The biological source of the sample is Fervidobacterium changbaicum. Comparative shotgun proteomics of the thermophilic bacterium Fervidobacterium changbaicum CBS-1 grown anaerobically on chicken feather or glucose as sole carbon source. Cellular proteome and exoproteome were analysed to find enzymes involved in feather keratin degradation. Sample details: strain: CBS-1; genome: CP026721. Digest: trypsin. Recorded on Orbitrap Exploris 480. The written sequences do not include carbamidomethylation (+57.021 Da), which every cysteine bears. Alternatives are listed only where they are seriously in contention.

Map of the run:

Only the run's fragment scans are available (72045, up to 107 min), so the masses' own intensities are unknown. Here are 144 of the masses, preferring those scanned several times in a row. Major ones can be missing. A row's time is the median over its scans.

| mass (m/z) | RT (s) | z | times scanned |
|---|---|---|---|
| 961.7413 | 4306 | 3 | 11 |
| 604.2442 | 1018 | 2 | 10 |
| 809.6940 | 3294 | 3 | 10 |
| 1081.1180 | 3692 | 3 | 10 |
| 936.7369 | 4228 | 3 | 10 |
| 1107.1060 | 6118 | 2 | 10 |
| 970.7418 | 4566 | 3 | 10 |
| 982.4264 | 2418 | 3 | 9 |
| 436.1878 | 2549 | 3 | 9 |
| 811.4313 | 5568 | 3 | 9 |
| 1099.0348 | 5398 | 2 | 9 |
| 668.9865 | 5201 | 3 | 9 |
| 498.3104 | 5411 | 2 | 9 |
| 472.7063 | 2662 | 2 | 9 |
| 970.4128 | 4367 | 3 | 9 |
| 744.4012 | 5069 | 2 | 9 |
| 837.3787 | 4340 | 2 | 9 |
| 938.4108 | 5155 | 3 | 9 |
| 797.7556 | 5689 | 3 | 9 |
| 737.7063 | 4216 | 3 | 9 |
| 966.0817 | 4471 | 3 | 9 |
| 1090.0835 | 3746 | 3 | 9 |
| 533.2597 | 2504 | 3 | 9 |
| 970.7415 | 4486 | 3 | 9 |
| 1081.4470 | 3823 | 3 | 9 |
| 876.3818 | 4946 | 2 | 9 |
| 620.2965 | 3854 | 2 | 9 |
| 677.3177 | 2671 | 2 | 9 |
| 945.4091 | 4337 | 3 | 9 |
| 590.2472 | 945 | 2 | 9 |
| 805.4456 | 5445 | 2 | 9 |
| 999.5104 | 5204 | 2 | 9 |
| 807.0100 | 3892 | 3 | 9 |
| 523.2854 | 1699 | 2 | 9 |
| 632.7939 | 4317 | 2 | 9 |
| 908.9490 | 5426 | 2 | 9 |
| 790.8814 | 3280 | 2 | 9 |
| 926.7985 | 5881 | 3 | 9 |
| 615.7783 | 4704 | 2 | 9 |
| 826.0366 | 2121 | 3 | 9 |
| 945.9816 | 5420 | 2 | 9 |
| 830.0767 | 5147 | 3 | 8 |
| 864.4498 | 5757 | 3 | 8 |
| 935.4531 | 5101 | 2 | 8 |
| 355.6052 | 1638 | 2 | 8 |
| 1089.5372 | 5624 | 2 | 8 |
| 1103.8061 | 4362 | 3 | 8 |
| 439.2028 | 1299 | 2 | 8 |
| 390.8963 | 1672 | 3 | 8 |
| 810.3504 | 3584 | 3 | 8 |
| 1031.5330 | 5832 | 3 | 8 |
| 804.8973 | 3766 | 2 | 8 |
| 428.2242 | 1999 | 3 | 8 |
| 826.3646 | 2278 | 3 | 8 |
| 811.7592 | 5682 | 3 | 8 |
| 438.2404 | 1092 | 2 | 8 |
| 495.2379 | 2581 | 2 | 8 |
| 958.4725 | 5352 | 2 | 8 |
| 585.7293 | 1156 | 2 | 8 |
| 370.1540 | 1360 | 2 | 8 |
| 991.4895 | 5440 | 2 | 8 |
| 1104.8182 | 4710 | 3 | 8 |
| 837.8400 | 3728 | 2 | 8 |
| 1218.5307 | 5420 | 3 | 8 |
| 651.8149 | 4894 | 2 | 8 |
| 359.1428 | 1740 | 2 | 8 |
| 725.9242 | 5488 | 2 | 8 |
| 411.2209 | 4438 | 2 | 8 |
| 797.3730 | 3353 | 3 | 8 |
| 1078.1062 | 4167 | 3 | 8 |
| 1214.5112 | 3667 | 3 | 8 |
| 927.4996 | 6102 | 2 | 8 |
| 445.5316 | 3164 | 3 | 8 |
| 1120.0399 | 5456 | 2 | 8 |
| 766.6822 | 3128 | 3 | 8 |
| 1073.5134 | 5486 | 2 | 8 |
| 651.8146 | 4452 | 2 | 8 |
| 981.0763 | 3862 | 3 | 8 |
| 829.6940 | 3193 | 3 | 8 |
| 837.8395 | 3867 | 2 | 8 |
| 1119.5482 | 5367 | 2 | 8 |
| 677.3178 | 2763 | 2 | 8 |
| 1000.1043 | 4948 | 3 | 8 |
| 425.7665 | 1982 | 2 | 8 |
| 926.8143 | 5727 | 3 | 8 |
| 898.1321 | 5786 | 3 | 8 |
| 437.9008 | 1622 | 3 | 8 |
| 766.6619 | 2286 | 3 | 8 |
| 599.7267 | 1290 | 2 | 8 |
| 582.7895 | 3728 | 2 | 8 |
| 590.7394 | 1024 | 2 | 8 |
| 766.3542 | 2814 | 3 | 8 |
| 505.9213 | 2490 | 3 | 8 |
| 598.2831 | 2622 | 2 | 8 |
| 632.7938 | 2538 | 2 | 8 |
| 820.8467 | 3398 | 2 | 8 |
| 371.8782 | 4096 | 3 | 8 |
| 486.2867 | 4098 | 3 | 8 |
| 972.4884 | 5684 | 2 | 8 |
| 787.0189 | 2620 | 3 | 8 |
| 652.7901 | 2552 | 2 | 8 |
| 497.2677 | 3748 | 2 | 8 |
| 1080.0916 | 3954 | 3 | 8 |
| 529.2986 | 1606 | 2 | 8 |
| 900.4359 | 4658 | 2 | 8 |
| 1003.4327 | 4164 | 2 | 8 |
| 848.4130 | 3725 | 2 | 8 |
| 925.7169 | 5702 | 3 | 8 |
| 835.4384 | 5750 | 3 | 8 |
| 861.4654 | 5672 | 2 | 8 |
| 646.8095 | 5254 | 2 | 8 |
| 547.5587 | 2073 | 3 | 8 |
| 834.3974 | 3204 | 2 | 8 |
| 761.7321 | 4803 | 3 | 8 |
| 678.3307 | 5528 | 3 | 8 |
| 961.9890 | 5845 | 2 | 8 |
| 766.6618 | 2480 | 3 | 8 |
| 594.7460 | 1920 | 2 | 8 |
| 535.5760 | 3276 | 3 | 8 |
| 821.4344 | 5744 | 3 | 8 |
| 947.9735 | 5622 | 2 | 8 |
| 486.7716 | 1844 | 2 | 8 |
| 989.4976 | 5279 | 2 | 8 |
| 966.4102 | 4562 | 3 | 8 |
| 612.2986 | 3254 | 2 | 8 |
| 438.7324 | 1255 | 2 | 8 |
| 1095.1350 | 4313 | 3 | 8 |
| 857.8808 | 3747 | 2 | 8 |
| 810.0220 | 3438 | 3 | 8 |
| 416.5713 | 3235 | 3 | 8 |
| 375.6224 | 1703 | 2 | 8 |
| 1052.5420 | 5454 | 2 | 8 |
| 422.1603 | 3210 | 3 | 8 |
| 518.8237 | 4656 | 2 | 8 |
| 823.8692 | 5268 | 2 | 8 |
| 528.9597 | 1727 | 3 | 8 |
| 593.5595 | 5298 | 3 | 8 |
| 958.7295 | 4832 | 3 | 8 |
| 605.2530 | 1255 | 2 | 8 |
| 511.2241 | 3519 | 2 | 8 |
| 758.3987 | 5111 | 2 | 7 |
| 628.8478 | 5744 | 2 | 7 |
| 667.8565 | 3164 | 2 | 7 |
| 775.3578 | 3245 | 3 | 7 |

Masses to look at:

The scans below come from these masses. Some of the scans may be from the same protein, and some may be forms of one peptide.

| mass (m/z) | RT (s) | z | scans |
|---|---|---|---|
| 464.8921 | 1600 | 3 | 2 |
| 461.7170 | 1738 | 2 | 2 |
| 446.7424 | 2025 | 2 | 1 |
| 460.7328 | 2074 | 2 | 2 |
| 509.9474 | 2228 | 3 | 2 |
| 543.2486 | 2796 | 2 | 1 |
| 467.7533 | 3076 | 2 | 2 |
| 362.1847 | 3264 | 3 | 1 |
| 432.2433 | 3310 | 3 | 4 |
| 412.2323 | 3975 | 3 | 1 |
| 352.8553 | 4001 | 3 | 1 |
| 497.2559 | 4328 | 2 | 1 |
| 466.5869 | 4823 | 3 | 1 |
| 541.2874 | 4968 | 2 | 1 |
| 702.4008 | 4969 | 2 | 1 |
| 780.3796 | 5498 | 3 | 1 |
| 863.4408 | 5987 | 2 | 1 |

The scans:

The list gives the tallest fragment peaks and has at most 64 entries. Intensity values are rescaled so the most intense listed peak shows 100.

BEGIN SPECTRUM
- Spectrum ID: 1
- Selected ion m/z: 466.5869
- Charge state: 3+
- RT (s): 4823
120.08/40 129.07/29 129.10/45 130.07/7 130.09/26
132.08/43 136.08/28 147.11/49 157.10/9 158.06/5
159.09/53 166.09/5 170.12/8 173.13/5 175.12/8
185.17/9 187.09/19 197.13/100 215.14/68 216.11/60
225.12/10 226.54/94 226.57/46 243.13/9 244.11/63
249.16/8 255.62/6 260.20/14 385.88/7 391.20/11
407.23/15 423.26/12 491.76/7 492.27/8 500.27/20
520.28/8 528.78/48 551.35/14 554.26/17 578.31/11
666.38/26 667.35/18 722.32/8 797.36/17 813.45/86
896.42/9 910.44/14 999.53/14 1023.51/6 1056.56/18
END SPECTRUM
Best candidate: EIVGWFDKYIK [99%]
Explained peaks: 120.08 = immonium F, 129.10 = y1-H2O, 130.09 = y1-NH3, 136.08 = immonium Y, 147.11 = y1, 157.10 = VG internal, 159.09 = immonium W, 215.14 = a2, 216.11 = GW-CO internal, 225.12 = b2-H2O, 243.13 = b2, 244.11 = GW internal, 260.20 = y2, 385.88 = y9(3+), 391.20 = FDK internal, 407.23 = y6(2+), 423.26 = y3, 491.76 = y7-NH3(2+), 500.27 = y7(2+), 520.28 = DKYI internal, 528.78 = y8(2+), 551.35 = y4, 554.26 = FDKY internal, 578.31 = y9(2+), 666.38 = y5, 813.45 = y6, 999.53 = y7, 1056.56 = y8

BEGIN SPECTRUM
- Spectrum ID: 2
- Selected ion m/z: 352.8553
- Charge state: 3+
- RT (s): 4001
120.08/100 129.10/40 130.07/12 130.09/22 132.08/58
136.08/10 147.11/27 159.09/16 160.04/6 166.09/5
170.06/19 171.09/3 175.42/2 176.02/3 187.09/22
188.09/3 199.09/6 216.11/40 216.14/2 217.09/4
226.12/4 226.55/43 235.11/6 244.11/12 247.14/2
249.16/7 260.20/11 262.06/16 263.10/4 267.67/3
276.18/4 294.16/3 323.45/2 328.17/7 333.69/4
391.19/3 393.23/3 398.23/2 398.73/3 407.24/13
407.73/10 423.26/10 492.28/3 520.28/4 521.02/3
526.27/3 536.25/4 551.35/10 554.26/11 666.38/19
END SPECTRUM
Relative to scan 1, the neutral mass is about 341.19 Da lighter. The peaks in common include that scan's y1, y2, y3, y4 and y5.
Best candidate: GWFDKYIK [99%]
Explained peaks: 120.08 = immonium F, 129.10 = y1-H2O, 130.09 = y1-NH3, 136.08 = immonium Y, 147.11 = y1, 159.09 = immonium W, 216.11 = a2, 235.11 = FD-CO internal, 244.11 = b2, 260.20 = y2, 263.10 = FD internal, 267.67 = y4-NH3(2+), 276.18 = y4(2+), 333.69 = y5(2+), 391.19 = FDK internal, 423.26 = y3, 520.28 = DKYI internal, 551.35 = y4, 554.26 = FDKY internal, 666.38 = y5

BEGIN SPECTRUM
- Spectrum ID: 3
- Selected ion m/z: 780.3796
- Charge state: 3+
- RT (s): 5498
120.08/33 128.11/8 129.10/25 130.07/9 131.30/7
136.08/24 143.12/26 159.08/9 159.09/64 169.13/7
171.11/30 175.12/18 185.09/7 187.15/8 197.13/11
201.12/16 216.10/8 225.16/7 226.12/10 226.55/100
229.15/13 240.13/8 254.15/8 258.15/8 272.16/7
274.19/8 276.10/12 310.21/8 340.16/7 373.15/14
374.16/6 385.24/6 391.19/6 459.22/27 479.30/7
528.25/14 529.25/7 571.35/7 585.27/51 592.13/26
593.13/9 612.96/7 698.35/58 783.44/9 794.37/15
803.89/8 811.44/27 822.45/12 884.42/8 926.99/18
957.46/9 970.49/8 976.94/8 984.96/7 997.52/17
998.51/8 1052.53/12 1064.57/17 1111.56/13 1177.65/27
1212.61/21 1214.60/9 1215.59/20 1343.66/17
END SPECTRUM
Best candidate: IGVTGGSYGGFMTNWIIGHTDR [98%]
Explained peaks: 120.08 = immonium F, 136.08 = immonium Y, 143.12 = a2, 159.08 = TG internal, 159.09 = immonium W, 171.11 = b2, 175.12 = y1, 201.12 = VT internal, 216.10 = TN internal, 240.13 = GVT-H2O internal, 258.15 = GVT internal, 374.16 = y3-NH3, 391.19 = y3, 528.25 = y4, 585.27 = y5, 698.35 = y6, 794.37 = y14-NH3(2+), 811.44 = y7, 884.42 = y15(2+), 984.96 = y18(2+), 997.52 = y8, 1111.56 = y9, 1212.61 = y10, 1343.66 = y11

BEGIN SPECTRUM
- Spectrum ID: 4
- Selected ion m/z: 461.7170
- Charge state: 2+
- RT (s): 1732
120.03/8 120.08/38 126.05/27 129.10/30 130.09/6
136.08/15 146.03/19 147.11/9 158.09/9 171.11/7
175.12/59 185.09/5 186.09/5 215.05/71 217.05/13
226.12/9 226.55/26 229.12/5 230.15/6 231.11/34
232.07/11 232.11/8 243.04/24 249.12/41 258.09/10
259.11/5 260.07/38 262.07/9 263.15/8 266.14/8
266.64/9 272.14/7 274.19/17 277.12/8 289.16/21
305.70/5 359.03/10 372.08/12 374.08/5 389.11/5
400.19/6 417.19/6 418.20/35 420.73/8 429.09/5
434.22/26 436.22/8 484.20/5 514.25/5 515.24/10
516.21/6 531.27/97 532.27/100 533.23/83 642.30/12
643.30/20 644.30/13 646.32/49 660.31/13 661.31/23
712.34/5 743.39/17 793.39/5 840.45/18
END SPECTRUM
Best candidate: EFIDENR [99%]
Explained peaks: 120.08 = immonium F, 158.09 = y1-NH3, 175.12 = y1, 249.12 = a2, 259.11 = b2-H2O, 272.14 = y2-NH3, 277.12 = b2, 289.16 = y2, 400.19 = y3-H2O, 418.20 = y3, 516.21 = y4-NH3, 533.23 = y4, 646.32 = y5, 793.39 = y6

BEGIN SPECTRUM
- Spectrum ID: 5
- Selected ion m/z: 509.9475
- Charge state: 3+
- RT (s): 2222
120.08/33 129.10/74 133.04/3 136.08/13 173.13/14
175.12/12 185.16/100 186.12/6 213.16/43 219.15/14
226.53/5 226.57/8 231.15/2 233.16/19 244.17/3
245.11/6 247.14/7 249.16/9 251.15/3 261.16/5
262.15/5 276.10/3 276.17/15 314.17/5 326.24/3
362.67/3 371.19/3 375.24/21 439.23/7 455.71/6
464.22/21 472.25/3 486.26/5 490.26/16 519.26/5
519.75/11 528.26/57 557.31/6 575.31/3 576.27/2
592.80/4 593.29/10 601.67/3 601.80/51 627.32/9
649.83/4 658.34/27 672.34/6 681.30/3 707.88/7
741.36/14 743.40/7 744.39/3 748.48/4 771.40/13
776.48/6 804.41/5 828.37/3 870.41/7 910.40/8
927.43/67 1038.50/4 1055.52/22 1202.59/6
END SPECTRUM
Best candidate: LVIFKGENHDLSR [99%]
Explained peaks: 120.08 = immonium F, 175.12 = y1, 185.16 = a2, 186.12 = KG internal, 213.16 = b2, 233.16 = IF-CO internal, 261.16 = IF internal, 262.15 = y2, 276.17 = FK internal, 314.17 = y5(2+), 326.24 = b3, 362.67 = y6-NH3(2+), 371.19 = y6(2+), 375.24 = y3, 455.71 = y8-NH3(2+), 464.22 = y8(2+), 472.25 = y4-H2O, 490.26 = y4, 519.26 = y9-H2O(2+), 519.75 = y9-NH3(2+), 528.26 = y9(2+), 592.80 = y10-H2O(2+), 601.80 = y10(2+), 627.32 = y5, 649.83 = y11-NH3(2+), 658.34 = y11(2+), 707.88 = y12(2+), 741.36 = y6, 870.41 = y7, 910.40 = y8-NH3, 927.43 = y8, 1038.50 = y9-NH3, 1055.52 = y9, 1202.59 = y10

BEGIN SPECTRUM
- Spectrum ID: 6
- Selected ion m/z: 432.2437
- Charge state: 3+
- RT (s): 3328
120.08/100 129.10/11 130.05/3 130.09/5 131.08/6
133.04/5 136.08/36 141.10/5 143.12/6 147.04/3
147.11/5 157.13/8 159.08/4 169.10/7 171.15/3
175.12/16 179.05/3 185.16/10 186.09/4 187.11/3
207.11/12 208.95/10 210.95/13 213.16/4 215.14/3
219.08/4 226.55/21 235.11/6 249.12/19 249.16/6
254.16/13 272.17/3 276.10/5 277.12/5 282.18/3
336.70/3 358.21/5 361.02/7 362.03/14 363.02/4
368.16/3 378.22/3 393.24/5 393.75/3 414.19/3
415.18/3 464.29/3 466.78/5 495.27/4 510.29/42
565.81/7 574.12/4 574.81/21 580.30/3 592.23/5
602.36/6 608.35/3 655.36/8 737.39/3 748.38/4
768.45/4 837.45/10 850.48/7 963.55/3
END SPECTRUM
Best candidate: YPAILEIHGGPK [98%]
Explained peaks: 129.10 = y1-H2O, 130.09 = y1-NH3, 136.08 = immonium Y, 147.11 = y1, 358.21 = y4, 495.27 = y5, 565.81 = b11-H2O(2+), 574.81 = b11(2+), 608.35 = y6, 737.39 = y7, 850.48 = y8, 963.55 = y9

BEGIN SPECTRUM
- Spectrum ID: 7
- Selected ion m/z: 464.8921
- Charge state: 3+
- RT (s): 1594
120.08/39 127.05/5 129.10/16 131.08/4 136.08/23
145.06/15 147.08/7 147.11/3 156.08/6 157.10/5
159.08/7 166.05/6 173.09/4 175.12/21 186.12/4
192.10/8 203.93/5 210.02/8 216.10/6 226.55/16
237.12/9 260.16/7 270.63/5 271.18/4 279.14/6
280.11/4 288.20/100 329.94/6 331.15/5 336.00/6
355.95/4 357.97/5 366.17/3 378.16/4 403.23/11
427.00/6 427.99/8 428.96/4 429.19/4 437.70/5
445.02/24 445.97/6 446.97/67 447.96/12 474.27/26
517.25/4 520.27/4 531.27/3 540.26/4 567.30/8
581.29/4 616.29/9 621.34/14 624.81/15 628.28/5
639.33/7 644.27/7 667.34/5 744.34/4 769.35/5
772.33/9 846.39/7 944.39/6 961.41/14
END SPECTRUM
Best candidate: GSDGRGNQFADIR [99%]
Explained peaks: 120.08 = immonium F, 127.05 = b2-H2O, 145.06 = b2, 175.12 = y1, 271.18 = y2-NH3, 288.20 = y2, 378.16 = b8-NH3(2+), 403.23 = y3, 474.27 = y4, 567.30 = y10(2+), 616.29 = y11-NH3(2+), 621.34 = y5, 624.81 = y11(2+), 644.27 = b7, 744.34 = a8, 772.33 = b8

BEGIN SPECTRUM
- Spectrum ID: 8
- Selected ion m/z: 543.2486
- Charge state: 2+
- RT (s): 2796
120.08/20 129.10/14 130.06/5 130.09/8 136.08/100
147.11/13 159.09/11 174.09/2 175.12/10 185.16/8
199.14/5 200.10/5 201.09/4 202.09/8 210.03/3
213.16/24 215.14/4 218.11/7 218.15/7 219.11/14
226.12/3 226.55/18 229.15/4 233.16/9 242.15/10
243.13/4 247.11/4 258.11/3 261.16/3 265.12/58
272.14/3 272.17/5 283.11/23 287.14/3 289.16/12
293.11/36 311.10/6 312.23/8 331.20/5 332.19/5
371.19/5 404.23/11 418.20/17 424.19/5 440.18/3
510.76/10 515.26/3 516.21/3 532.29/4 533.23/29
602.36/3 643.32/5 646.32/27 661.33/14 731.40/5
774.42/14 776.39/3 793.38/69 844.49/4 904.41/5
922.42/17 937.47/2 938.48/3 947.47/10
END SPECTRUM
Compared with scan 4, this peptide measures about 163.06 Da heavier. Recurring here: scan 4's y1, y2, y3, y4, y5 and y6. Moved by the same mass: scan 4's b2 to 440.18 (b3 here).
Best candidate: YEFIDENR [99%]
Explained peaks: 120.08 = immonium F, 136.08 = immonium Y, 175.12 = y1, 233.16 = FI-CO internal, 258.11 = y4-H2O(2+), 261.16 = FI internal, 265.12 = a2, 272.14 = y2-NH3, 289.16 = y2, 293.11 = b2, 418.20 = y3, 440.18 = b3, 516.21 = y4-NH3, 533.23 = y4, 646.32 = y5, 793.38 = y6, 904.41 = y7-H2O, 922.42 = y7

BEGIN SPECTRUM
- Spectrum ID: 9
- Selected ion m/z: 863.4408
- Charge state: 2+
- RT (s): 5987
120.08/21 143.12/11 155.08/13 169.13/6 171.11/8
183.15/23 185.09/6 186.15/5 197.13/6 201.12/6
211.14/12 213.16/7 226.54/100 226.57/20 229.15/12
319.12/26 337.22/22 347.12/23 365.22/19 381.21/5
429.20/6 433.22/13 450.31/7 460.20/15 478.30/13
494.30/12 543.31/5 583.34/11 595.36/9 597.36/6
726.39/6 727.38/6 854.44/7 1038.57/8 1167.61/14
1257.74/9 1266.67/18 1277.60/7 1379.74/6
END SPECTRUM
Best candidate: CWLVEAIQMFTSLK [90%]
Explained peaks: 120.08 = immonium F, 319.12 = a2, 347.12 = b2, 460.20 = b3, 726.39 = y6, 854.44 = y7, 1038.57 = y9, 1167.61 = y10, 1266.67 = y11, 1379.74 = y12

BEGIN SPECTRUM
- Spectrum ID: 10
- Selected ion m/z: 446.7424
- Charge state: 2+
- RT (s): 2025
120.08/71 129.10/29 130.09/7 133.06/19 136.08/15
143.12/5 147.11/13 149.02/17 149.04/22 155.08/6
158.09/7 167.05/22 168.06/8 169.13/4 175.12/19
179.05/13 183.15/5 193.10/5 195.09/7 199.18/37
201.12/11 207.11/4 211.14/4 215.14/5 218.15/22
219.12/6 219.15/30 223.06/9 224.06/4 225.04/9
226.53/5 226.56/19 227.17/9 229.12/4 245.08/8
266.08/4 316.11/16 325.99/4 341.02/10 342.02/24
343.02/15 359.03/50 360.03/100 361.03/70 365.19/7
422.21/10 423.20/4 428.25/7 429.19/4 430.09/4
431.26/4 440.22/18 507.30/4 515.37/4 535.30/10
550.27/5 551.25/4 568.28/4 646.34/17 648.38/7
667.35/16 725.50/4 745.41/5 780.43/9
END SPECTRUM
Best candidate: FVDEAIAK [65%]
Explained peaks: 120.08 = immonium F, 129.10 = y1-H2O, 130.09 = y1-NH3, 147.11 = y1, 201.12 = y2-NH3, 218.15 = y2, 219.15 = a2, 646.34 = y6, 745.41 = y7

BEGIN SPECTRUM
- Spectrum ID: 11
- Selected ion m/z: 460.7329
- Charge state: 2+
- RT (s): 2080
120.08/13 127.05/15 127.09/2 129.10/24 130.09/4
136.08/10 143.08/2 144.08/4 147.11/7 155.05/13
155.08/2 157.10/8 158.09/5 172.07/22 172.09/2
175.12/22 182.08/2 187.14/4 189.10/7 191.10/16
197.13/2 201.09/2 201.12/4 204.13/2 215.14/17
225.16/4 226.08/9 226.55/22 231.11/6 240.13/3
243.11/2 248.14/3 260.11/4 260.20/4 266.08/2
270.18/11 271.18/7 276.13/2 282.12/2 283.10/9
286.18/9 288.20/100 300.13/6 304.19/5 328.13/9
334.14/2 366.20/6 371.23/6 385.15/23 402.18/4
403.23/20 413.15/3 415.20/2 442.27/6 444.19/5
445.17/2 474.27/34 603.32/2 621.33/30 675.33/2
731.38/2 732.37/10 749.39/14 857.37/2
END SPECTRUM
Against scan 7, the neutral mass is about 472.20 Da lighter. Recurring here: scan 7's y1, y2, y3, y4 and y5. Moved by the same mass: that scan's b7 to 172.07 (b2 here), b8 to 300.13 (b3 here).
Best candidate: GNQFADIR [99%]
Explained peaks: 120.08 = immonium F, 144.08 = a2, 155.05 = b2-NH3, 158.09 = y1-NH3, 172.07 = b2, 175.12 = y1, 243.11 = NQ internal, 248.14 = QF-CO internal, 271.18 = y2-NH3, 276.13 = QF internal, 282.12 = b3-H2O, 283.10 = b3-NH3, 288.20 = y2, 300.13 = b3, 334.14 = FAD internal, 366.20 = y6-H2O(2+), 403.23 = y3, 474.27 = y4, 603.32 = y5-H2O, 621.33 = y5, 731.38 = y6-H2O, 732.37 = y6-NH3, 749.39 = y6

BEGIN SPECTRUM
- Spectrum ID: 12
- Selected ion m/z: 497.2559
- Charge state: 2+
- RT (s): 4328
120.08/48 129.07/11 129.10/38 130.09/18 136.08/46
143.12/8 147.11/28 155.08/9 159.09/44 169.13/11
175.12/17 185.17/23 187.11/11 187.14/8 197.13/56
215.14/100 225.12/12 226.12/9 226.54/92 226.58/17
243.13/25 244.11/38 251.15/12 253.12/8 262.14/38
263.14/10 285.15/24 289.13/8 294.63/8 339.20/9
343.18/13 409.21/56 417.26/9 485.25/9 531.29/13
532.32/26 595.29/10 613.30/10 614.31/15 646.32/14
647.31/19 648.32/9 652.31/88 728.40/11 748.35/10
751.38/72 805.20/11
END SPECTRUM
Compared with scan 1, the neutral mass is about 404.24 Da lighter. The peaks in common include scan 1's b2 and y1. Moved by the same mass: that scan's y5 to 262.14 (y2 here), y6 to 409.21 (y3 here), y7 to 595.29 (y4 here), y8 to 652.31 (y5 here).
Best candidate: EIVGWFDK [99%]
Explained peaks: 120.08 = immonium F, 129.10 = y1-H2O, 130.09 = y1-NH3, 147.11 = y1, 159.09 = immonium W, 215.14 = a2, 225.12 = b2-H2O, 243.13 = b2, 244.11 = GW internal, 262.14 = y2, 409.21 = y3, 595.29 = y4, 652.31 = y5, 751.38 = y6

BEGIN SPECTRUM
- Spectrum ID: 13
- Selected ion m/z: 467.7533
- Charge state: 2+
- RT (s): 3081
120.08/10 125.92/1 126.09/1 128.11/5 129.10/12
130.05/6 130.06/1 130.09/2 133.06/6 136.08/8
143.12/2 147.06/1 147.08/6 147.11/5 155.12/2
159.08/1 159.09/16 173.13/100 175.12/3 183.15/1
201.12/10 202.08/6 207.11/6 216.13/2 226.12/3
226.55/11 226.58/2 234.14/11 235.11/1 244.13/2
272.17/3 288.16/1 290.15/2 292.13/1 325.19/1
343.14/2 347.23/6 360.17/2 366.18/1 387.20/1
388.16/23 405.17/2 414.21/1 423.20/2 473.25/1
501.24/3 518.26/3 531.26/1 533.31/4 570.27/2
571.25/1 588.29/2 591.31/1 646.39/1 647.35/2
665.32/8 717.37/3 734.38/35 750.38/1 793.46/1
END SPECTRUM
Best candidate: SISNWISK [95%]
Explained peaks: 129.10 = y1-H2O, 130.09 = y1-NH3, 147.11 = y1, 159.09 = immonium W, 173.13 = a2, 201.12 = b2, 202.08 = SN internal, 216.13 = y2-H2O, 234.14 = y2, 288.16 = b3, 347.23 = y3, 387.20 = WIS internal, 388.16 = SNW internal, 414.21 = NWI internal, 501.24 = ISNW internal, 533.31 = y4, 570.27 = b5-H2O, 571.25 = b5-NH3, 647.35 = y5, 734.38 = y6

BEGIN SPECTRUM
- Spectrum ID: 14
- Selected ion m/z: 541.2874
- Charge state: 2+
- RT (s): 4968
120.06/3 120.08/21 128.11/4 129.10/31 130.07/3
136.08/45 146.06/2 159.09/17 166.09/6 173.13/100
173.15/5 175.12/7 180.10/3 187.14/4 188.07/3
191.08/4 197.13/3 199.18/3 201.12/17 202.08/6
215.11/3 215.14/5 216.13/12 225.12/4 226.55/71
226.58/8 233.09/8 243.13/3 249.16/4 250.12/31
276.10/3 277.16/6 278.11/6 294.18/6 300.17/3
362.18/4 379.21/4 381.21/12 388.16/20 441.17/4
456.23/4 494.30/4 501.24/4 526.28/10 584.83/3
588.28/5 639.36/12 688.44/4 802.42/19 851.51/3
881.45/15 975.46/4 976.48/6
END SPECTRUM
Relative to scan 13, this peptide measures about 147.07 Da heavier. Recurring here: scan 13's b2. Moved by the same mass: scan 13's y1 to 294.18 (y2 here), y2 to 381.21 (y3 here), y3 to 494.30 (y4 here), y6 to 881.45 (y7 here).
Best candidate: SISNWISKF [98%]
Explained peaks: 120.08 = immonium F, 159.09 = immonium W, 166.09 = y1, 173.13 = a2, 201.12 = b2, 277.16 = y2-NH3, 294.18 = y2, 381.21 = y3, 388.16 = SNW internal, 494.30 = y4, 501.24 = ISNW internal, 588.28 = b5, 881.45 = y7

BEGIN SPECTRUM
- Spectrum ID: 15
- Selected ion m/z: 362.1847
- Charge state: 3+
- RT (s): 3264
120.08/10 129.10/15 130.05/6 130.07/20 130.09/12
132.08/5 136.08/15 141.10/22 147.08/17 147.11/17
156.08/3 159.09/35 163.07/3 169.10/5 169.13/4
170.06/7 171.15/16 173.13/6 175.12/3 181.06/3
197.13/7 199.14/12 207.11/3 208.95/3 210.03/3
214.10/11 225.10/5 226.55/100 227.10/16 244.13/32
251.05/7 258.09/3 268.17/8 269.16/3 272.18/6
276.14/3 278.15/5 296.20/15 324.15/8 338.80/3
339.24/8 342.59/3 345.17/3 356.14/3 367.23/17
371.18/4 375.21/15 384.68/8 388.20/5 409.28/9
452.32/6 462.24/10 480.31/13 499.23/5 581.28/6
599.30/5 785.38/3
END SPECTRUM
Best candidate: LWWHSPMK [99%]
Explained peaks: 129.10 = y1-H2O, 130.09 = y1-NH3, 147.11 = y1, 159.09 = immonium W, 272.18 = a2, 278.15 = y2, 375.21 = y3, 384.68 = y6-NH3(2+), 462.24 = y4, 581.28 = y5-H2O, 599.30 = y5, 785.38 = y6

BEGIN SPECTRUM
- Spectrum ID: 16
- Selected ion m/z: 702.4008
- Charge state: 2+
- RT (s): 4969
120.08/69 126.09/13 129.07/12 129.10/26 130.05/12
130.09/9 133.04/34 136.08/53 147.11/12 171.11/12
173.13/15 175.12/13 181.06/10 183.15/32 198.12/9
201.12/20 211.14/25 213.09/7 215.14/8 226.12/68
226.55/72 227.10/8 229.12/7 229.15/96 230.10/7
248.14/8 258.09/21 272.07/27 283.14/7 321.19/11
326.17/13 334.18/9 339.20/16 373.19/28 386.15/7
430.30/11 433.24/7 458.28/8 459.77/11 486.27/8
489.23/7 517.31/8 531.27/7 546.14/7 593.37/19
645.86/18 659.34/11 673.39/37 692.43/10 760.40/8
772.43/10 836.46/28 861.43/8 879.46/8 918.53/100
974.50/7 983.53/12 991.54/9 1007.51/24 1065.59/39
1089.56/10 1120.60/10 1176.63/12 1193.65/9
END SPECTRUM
Best candidate: unknown
Seems to contain ions of: ITIIAHDDAGLFYGVQTLR (3+, m/z 701.71): 175.12 = y1, 215.14 = b2, 517.31 = y4, 673.39 = y6, 836.46 = y7, 879.46 = b8, 983.53 = y8, 1007.51 = b10, 1120.60 = b11

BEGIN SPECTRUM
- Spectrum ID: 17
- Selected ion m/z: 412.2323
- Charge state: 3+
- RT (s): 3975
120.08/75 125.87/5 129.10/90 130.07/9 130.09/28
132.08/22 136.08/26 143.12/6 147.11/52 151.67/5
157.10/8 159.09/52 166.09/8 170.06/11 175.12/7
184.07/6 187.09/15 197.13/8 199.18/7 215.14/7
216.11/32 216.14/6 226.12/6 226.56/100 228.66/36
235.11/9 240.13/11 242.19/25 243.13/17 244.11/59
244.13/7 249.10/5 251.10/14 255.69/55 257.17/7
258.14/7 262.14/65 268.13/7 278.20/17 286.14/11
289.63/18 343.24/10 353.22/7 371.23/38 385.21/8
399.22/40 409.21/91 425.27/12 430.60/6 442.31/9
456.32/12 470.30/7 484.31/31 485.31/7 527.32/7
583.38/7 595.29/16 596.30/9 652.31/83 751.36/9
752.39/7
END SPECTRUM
Against scan 12, the neutral mass is about 241.18 Da heavier. Recurring here: scan 12's y1, y2, y3, y4 and y5. Shifted by that mass: scan 12's b2 to 484.31 (b4 here).
Best candidate: LKEIVGWFDK [99%]
Explained peaks: 120.08 = immonium F, 129.10 = y1-H2O, 130.09 = y1-NH3, 147.11 = y1, 157.10 = VG internal, 159.09 = immonium W, 215.14 = EI-CO internal, 216.11 = GW-CO internal, 240.13 = KE-H2O internal, 242.19 = b2, 243.13 = EI internal, 244.11 = GW internal, 244.13 = y2-H2O, 258.14 = KE internal, 262.14 = y2, 289.63 = y4-NH3(2+), 343.24 = a3, 353.22 = b3-H2O, 371.23 = b3, 399.22 = EIVG internal, 409.21 = y3, 456.32 = a4, 470.30 = KEIV internal, 484.31 = b4, 583.38 = b5, 595.29 = y4, 652.31 = y5

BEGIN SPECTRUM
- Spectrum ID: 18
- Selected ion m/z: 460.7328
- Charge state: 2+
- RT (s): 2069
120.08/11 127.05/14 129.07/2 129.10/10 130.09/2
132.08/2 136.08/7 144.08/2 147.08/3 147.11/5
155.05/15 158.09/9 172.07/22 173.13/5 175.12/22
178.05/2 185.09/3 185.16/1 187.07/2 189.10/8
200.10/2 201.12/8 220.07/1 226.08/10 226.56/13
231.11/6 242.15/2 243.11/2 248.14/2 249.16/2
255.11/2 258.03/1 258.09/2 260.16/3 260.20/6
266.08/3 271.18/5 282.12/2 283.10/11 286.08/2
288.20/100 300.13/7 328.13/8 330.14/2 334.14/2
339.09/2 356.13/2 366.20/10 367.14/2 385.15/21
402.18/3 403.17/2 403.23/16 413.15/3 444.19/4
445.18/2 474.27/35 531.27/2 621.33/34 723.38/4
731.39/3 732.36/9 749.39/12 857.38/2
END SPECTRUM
The same precursor as scan 11 and at about the same time. Recurring here: scan 11's b2, b3, y1, y2, y3, y4, y5 and y6.
Best candidate: GNQFADIR [99%]
Explained peaks: 120.08 = immonium F, 144.08 = a2, 155.05 = b2-NH3, 158.09 = y1-NH3, 172.07 = b2, 175.12 = y1, 187.07 = AD internal, 243.11 = NQ internal, 271.18 = y2-NH3, 282.12 = b3-H2O, 283.10 = b3-NH3, 288.20 = y2, 300.13 = b3, 334.14 = FAD internal, 366.20 = y6-H2O(2+), 403.23 = y3, 474.27 = y4, 621.33 = y5, 731.39 = y6-H2O, 732.36 = y6-NH3, 749.39 = y6

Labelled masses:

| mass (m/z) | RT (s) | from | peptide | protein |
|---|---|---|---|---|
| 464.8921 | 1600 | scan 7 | GSDGRGNQFADIR | S9 family peptidase (A0ABX5QRZ7) |
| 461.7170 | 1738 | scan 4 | EFIDENR | S9 family peptidase (A0ABX5QRZ7) |
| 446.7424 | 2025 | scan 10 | FVDEAIAK (uncertain) | S9 family peptidase (A0ABX5QRZ7), if the peptide is right |
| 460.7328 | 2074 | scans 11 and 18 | GNQFADIR | S9 family peptidase (A0ABX5QRZ7) |
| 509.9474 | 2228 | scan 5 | LVIFKGENHDLSR | S9 family peptidase (A0ABX5QRZ7) |
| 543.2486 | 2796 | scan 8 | YEFIDENR | S9 family peptidase (A0ABX5QRZ7) |
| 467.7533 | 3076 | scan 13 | SISNWISK | S9 family peptidase (A0ABX5QRZ7) |
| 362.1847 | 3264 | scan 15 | LWWHSPMK | S9 family peptidase (A0ABX5QRZ7) |
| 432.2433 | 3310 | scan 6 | YPAILEIHGGPK | S9 family peptidase (A0ABX5QRZ7) |
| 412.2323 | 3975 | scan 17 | LKEIVGWFDK | S9 family peptidase (A0ABX5QRZ7) |
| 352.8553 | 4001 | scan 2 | GWFDKYIK | S9 family peptidase (A0ABX5QRZ7) |
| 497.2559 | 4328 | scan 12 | EIVGWFDK | S9 family peptidase (A0ABX5QRZ7) |
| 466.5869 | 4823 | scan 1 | EIVGWFDKYIK | S9 family peptidase (A0ABX5QRZ7) |
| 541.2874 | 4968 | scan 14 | SISNWISKF | S9 family peptidase (A0ABX5QRZ7) |
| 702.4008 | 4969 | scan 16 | unassigned | - |
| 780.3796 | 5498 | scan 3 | IGVTGGSYGGFMTNWIIGHTDR | S9 family peptidase (A0ABX5QRZ7) |
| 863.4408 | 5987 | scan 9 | CWLVEAIQMFTSLK | S9 family peptidase (A0ABX5QRZ7) |

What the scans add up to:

- Scans 1, 2, 3, 4, 5, 6, 7, 8, 9, 11, 12, 13, 14, 15, 17 and 18: 15 peptides of S9 family peptidase (CBS1_05300, A0ABX5QRZ7). These scans cover residues 438-449, 477-489, 511-540, 549-557, 582-589, 609-622, 630-642 and 653-665 of its 665 residues. Scan 10 may belong here too.